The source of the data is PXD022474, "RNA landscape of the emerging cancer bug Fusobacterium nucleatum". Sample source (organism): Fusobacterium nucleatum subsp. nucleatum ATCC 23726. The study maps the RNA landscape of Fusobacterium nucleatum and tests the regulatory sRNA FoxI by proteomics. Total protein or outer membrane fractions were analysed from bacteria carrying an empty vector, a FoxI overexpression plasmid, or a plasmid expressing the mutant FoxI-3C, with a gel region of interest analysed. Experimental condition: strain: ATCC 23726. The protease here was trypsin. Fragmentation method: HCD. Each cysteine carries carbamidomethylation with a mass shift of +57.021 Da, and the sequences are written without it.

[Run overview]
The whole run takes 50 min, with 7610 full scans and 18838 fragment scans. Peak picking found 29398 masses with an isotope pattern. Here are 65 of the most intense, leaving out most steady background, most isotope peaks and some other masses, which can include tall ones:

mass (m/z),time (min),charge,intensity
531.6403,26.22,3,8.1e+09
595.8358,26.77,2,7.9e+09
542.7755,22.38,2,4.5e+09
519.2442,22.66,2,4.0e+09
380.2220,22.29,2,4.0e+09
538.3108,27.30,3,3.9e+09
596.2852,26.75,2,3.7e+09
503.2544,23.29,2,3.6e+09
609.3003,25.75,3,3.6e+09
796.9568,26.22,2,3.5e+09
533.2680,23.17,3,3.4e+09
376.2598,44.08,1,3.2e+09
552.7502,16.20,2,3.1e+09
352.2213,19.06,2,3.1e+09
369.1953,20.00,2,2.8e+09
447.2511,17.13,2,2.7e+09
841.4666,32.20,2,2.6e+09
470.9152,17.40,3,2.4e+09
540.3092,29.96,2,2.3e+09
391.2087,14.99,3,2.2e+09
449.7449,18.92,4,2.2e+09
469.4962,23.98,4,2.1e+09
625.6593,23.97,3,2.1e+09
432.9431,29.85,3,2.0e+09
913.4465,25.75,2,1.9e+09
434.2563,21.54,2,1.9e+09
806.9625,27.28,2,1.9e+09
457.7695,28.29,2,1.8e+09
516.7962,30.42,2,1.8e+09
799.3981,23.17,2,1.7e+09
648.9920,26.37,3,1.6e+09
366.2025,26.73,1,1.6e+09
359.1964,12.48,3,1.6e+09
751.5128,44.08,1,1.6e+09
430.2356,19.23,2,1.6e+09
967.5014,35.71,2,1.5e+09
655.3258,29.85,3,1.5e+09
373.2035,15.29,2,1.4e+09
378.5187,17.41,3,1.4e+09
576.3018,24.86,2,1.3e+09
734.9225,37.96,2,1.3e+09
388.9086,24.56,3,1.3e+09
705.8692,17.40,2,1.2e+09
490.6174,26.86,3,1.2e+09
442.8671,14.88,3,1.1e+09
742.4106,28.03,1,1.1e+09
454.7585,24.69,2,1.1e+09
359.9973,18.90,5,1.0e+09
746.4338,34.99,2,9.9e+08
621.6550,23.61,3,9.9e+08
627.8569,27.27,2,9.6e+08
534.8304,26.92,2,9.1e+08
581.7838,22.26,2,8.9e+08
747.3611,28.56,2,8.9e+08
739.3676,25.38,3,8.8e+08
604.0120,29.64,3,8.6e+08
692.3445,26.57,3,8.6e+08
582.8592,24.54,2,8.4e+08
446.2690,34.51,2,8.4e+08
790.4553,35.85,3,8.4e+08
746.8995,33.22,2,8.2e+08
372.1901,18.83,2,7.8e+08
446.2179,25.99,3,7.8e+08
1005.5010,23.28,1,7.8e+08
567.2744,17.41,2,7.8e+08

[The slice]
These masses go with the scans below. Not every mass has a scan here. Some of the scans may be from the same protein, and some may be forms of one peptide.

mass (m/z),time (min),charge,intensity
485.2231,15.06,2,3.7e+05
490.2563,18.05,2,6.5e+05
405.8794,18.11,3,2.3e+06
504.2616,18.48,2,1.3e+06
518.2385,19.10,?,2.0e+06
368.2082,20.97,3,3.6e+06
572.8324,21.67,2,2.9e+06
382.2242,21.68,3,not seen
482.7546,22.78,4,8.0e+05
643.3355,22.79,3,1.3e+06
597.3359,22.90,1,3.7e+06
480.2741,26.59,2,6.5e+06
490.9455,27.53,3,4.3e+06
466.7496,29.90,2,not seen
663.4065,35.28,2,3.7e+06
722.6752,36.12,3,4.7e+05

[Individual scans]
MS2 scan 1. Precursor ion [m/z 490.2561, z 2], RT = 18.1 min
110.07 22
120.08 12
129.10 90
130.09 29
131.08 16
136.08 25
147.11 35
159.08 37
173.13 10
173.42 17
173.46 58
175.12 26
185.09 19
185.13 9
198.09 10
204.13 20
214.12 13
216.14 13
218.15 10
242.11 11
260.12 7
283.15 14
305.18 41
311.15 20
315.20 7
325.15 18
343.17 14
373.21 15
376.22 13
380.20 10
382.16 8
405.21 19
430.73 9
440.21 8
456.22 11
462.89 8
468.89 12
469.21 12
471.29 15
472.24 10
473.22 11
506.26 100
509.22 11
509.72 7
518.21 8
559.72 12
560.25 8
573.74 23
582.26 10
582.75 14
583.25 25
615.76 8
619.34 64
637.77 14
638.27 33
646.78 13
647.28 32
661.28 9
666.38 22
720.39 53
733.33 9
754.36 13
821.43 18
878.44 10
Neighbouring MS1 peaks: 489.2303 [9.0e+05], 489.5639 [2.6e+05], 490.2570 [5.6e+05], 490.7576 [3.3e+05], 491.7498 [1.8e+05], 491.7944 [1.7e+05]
Proposed peptide: TGTTITTER
Conf.: 0.99
What each peak is:
a2	131.08
b2	159.08
y1	175.12
b3-H2O	242.11
b3	260.12
y3	405.21
y8-H2O++	430.73
y4	506.26
y5	619.34
y6	720.39
y7	821.43

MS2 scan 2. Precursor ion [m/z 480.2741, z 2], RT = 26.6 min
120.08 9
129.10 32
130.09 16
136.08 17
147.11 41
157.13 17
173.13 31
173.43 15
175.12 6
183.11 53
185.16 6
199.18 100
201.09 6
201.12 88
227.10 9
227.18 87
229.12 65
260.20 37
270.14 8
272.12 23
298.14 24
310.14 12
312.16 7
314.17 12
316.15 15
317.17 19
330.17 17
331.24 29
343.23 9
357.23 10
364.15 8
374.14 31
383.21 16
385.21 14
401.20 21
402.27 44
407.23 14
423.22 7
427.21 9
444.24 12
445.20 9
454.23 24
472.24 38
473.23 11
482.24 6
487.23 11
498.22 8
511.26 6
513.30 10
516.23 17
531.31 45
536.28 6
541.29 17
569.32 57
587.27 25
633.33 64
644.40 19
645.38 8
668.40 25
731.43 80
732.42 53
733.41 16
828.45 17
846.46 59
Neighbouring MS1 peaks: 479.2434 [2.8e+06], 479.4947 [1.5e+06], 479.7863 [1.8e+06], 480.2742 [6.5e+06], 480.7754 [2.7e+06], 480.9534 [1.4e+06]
Proposed peptide: LDSLEAAIK
Conf.: 0.99
What each peak is:
y1-H2O	129.10
y1-NH3	130.09
y1	147.11
a2	201.12
b2	229.12
y2	260.20
int. EAA	272.12
b3-H2O	298.14
int. SLE-H2O	312.16
int. LEA	314.17
b3	316.15
int. SLE	330.17
y3	331.24
int. LEAA	385.21
int. SLEA	401.20
y4	402.27
y5-H2O	513.30
y5	531.31
y6	644.40
y7	731.43
y8-H2O	828.45
y8	846.46

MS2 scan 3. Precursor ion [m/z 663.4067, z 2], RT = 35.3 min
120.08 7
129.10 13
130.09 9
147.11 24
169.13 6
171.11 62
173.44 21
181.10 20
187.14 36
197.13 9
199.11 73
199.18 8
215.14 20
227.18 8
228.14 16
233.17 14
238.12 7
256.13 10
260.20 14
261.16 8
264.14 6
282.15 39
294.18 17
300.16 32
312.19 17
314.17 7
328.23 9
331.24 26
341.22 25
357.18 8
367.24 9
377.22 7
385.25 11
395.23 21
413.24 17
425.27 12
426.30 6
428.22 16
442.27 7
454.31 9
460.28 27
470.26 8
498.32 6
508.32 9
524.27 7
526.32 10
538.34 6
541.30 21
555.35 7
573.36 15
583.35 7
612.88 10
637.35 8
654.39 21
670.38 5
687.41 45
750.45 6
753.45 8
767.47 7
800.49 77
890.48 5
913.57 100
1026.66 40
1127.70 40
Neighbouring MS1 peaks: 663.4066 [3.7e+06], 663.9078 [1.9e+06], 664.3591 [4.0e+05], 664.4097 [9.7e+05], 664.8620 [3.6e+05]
Proposed peptide: TPTILLNIEALK
Conf.: 0.99
What each peak is:
y1-H2O	129.10
y1-NH3	130.09
y1	147.11
a2	171.11
b2-H2O	181.10
int. TI-CO	187.14
int. TI-H2O	197.13
b2	199.11
int. IL-CO	199.18
int. TI	215.14
int. IL	227.18
int. LN	228.14
y2	260.20
b3-H2O	282.15
int. PTI-H2O	294.18
b3	300.16
int. PTI	312.19
int. IEA	314.17
int. TIL	328.23
y3	331.24
int. LLN	341.22
int. NIE	357.18
a4	385.25
b4-H2O	395.23
b4	413.24
int. NIEA	428.22
y4-H2O	442.27
int. ILLN	454.31
y4	460.28
int. LNIE	470.26
b5-H2O	508.32
b5	526.32
y5-H2O	555.35
y5	573.36
y11++	612.88
y6-NH3	670.38
y6	687.41
b7	753.45
y7	800.49
y8	913.57
y9	1026.66
y10	1127.70

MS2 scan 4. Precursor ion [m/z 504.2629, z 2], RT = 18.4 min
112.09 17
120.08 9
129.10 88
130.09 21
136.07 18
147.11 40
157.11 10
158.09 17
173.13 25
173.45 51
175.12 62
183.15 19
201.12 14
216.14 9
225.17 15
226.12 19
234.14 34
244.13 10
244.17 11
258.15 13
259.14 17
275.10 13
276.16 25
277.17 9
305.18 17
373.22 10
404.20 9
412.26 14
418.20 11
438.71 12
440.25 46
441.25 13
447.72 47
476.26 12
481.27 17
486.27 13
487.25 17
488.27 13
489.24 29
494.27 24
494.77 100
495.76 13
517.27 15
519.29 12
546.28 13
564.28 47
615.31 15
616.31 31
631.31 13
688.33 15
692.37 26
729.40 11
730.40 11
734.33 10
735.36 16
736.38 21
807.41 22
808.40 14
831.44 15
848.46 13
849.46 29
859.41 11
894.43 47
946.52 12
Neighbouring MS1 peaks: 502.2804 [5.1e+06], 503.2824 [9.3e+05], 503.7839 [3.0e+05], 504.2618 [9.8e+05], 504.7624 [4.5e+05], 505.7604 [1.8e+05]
Proposed peptide: not identified

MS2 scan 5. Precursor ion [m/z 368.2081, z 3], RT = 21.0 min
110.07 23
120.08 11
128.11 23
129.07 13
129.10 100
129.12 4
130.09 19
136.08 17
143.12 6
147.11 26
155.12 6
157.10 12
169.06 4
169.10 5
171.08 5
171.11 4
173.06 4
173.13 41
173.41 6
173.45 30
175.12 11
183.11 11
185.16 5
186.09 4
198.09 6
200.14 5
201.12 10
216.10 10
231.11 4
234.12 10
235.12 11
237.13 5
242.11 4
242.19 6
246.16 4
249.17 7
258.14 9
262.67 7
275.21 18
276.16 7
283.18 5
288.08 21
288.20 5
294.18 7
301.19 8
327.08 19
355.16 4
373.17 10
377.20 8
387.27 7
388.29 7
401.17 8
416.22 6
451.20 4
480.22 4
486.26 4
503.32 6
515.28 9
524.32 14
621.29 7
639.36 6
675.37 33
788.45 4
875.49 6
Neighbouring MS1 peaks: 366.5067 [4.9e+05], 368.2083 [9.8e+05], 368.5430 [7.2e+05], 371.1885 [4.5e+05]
Proposed peptide: VGASIGDDLKK
Conf.: 0.99
What each peak is:
a2	129.10
y1-NH3	130.09
y1	147.11
b2	157.10
int. GAS-H2O	198.09
a3	200.14
int. GAS	216.10
int. SIG	258.14
y2	275.21
int. GDD	288.08
int. SIGD	373.17
y3	388.29
int. IGDD	401.17
y4	503.32
y6	675.37
y7	788.45
y8	875.49

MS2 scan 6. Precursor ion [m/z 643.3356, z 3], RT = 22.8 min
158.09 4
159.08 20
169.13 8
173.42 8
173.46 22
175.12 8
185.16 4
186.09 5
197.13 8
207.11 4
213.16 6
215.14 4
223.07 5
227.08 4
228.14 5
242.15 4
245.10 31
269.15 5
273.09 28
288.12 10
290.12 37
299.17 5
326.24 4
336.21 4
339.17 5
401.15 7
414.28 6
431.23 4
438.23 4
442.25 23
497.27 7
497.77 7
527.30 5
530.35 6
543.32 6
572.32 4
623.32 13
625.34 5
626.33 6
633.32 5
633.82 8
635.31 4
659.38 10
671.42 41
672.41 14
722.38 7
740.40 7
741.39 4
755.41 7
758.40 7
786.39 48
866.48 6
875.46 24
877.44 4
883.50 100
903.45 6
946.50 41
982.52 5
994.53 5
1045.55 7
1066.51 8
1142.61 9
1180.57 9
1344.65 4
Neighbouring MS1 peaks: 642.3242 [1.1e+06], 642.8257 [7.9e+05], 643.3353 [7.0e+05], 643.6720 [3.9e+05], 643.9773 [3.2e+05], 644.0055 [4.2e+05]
Proposed peptide: KIM[Oxidation]YAYPVASEENIKR
Conf.: 0.99
What each peak is:
y1-NH3	158.09
y1	175.12
int. ASE	288.12
y7++	438.23
y4	530.35
b5	623.32
b11++	635.31
y5	659.38
a6	758.40
b6	786.39
y7	875.46
b15++	877.44
y8	946.50
b8	982.52
y9	1045.55
y10	1142.61

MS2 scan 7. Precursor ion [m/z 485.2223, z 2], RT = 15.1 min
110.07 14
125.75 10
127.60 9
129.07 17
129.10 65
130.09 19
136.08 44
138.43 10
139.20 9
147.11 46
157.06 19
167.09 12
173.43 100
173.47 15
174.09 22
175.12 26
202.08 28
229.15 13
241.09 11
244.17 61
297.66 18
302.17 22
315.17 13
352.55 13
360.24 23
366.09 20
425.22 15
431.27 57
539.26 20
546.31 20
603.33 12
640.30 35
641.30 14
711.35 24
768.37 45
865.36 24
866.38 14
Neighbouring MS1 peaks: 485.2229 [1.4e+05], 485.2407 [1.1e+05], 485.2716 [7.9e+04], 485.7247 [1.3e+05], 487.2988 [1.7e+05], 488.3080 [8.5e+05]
Proposed peptide: NSGATNSYR
Conf.: 0.98
What each peak is:
imm(Y)	136.08
a2	174.09
y1	175.12
b2	202.08
b3-H2O	241.09
y3	425.22
y4	539.26
y5	640.30
y6	711.35
y7	768.37

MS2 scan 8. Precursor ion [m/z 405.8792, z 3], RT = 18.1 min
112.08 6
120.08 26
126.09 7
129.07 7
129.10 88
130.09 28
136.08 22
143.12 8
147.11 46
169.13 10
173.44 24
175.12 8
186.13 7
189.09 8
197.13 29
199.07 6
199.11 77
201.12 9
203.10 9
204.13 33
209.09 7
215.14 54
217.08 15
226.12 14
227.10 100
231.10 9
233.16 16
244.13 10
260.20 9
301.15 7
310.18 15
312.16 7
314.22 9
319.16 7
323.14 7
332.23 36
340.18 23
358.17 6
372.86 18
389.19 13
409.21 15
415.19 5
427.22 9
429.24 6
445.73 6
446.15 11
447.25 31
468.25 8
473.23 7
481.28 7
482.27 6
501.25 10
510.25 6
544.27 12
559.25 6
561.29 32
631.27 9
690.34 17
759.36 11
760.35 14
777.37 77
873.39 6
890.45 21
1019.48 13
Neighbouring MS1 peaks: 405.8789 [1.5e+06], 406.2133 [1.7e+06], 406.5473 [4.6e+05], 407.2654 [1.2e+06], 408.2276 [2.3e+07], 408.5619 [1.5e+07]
Proposed peptide: VPEISENDKGK
Conf.: 0.99
What each peak is:
y1-H2O	129.10
y1-NH3	130.09
y1	147.11
a2	169.13
y2-H2O	186.13
b2	197.13
y2	204.13
y3-H2O	314.22
y3	332.23
y10+++	372.86
y7++	389.19
int. NDKG	415.19
int. PEIS	427.22
y4-H2O	429.24
y8++	445.73
int. SEND	446.15
y4	447.25
y9-H2O++	501.25
y9++	510.25
y5-NH3	544.27
y5	561.29
y6	690.34
y7-H2O	759.36
y7-NH3	760.35
y7	777.37
y8	890.45
y9	1019.48

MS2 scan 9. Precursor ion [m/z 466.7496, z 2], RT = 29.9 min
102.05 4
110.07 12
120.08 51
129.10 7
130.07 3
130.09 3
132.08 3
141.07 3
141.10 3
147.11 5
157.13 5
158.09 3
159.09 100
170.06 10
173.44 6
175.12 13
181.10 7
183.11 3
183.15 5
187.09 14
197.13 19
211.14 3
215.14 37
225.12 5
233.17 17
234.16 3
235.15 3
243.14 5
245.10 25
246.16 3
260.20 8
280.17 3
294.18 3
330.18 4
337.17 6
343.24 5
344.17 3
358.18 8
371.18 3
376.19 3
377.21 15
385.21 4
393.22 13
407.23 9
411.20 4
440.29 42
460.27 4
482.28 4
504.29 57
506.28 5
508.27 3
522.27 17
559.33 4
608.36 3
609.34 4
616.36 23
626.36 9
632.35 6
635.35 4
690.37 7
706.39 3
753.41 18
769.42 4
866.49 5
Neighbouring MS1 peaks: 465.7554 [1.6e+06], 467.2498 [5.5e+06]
Proposed peptide: ELWPM[Oxidation]IK
Conf.: 0.99
What each peak is:
a1	102.05
y1-H2O	129.10
y1-NH3	130.09
y1	147.11
imm(W)	159.09
a2	215.14
b2-H2O	225.12
b2	243.14
y2	260.20
y5-NH3++	337.17
y3-CH4SO	343.24
int. PM[Oxidation]I	358.18
y3	407.23
b3-H2O	411.20
y4-CH4SO	440.29
y4	504.29
y5-CH4SO	626.36
y5	690.37

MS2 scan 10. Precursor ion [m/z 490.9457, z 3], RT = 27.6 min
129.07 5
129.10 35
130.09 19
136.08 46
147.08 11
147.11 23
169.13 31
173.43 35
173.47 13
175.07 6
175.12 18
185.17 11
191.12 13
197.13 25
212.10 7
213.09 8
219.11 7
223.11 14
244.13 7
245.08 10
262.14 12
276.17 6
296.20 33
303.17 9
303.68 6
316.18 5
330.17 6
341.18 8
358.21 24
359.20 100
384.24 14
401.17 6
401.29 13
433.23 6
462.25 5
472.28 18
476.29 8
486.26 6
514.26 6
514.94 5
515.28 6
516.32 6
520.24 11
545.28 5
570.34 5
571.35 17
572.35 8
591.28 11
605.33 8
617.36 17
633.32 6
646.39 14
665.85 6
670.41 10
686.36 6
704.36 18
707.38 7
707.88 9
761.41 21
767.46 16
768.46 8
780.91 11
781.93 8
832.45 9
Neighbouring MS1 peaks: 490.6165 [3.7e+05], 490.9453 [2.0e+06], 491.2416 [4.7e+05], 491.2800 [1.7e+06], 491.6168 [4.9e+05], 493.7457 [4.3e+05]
Proposed peptide: unidentified

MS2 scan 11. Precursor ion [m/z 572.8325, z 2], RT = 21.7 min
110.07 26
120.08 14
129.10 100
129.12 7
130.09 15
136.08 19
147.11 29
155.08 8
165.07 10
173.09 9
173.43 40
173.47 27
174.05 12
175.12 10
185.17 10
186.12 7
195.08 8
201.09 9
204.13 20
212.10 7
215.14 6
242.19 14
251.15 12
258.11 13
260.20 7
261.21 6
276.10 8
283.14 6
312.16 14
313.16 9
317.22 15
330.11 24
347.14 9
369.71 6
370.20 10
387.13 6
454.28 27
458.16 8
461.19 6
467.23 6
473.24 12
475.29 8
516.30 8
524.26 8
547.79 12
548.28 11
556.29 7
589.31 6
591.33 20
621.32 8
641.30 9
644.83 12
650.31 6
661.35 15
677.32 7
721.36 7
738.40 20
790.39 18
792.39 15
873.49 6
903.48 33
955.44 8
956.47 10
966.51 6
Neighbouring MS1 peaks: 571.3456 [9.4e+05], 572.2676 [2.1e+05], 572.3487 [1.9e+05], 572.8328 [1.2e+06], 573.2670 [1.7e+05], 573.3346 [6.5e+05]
Proposed peptide: LKIEGETNLK
Conf.: 0.99
What each peak is:
y1-H2O	129.10
y1-NH3	130.09
y1	147.11
b2	242.19
y2	260.20
y4	475.29
y9++	516.30
y6	661.35
y7	790.39
y8	903.48
Probable co-eluting peptide: EAM[Oxidation]QM[Oxidation]GAEVFHHLGK/3 at m/z 572.93, with b2 201.09, y2 204.13, y3 317.22, y4 454.28, y5 591.33, y6 738.40

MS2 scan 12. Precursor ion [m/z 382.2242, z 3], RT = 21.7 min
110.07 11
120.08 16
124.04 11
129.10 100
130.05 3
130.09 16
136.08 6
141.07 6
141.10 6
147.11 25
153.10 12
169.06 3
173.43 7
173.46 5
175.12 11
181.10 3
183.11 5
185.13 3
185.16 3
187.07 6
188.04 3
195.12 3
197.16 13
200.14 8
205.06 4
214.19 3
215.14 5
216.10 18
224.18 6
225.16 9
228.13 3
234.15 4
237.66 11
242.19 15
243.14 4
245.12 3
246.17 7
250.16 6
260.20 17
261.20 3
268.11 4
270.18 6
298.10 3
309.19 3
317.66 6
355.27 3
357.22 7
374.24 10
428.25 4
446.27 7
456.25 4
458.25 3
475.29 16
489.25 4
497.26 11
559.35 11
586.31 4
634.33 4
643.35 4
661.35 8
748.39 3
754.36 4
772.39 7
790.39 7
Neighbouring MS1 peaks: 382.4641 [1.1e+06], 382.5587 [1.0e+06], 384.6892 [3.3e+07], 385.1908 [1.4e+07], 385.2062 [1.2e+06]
The same neutral mass as scan 11, in a different charge state and at about the same time. The peaks in common include scan 11's b2, y1, y2, y4, y6 and y7.
Proposed peptide: LKIEGETNLK
Conf.: 0.99
What each peak is:
y1-H2O	129.10
y1-NH3	130.09
y1	147.11
a2	214.19
b2-H2O	224.18
b2-NH3	225.16
b4-NH3++	234.15
b2	242.19
y2	260.20
b3	355.27
y3-NH3	357.22
y3	374.24
int. KIEG	428.25
y4-NH3	458.25
y4	475.29
y5-H2O	586.31
y6-H2O	643.35
y6	661.35
y7-H2O	772.39
y7	790.39

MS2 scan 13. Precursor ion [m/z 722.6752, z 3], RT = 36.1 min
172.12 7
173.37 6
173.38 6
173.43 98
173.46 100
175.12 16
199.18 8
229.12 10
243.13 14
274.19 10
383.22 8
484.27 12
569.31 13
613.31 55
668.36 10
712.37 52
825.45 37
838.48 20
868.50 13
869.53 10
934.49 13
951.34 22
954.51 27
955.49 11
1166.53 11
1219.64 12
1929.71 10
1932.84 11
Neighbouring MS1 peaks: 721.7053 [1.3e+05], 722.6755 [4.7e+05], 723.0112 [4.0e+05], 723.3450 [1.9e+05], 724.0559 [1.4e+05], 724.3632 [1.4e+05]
Proposed peptide: no reliable match

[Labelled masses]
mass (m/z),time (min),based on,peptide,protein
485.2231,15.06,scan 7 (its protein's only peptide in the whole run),NSGATNSYR,plsY (rests on one peptide)
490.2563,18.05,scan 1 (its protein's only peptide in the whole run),TGTTITTER,SpoIID/LytB domain protein (D5RDS9) (rests on one peptide)
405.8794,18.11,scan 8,VPEISENDKGK,secF
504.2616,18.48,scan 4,unknown,-
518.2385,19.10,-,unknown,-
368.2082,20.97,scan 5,VGASIGDDLKK,secF
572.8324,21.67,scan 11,LKIEGETNLK,Alanine racemase domain protein (D5RAG2)
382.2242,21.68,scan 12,LKIEGETNLK,Alanine racemase domain protein (D5RAG2)
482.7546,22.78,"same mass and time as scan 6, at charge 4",KIM[Oxidation]YAYPVASEENIKR,Alanine racemase domain protein (D5RAG2)
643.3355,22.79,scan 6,KIM[Oxidation]YAYPVASEENIKR,Alanine racemase domain protein (D5RAG2)
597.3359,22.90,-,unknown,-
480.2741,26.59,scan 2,LDSLEAAIK,Alanine racemase domain protein (D5RAG2)
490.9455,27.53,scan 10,unknown,-
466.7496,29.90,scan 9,ELWPM[Oxidation]IK,Alanine racemase domain protein (D5RAG2)
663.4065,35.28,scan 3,TPTILLNIEALK,Alanine racemase domain protein (D5RAG2)
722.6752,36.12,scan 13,unknown,-

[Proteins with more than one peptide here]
- Scans 2, 3, 6, 9, 11 and 12: 5 peptides of Alanine racemase domain protein (HMPREF0397_0197, D5RAG2). These scans cover residues 8-19, 35-41, 78-93, 107-115 and 314-323 of its 369 residues.
- Scans 5 and 8: 2 peptides of Protein-export membrane protein SecF (secF, D5RBP0). These scans cover residues 93-103 and 122-132 of its 317 residues.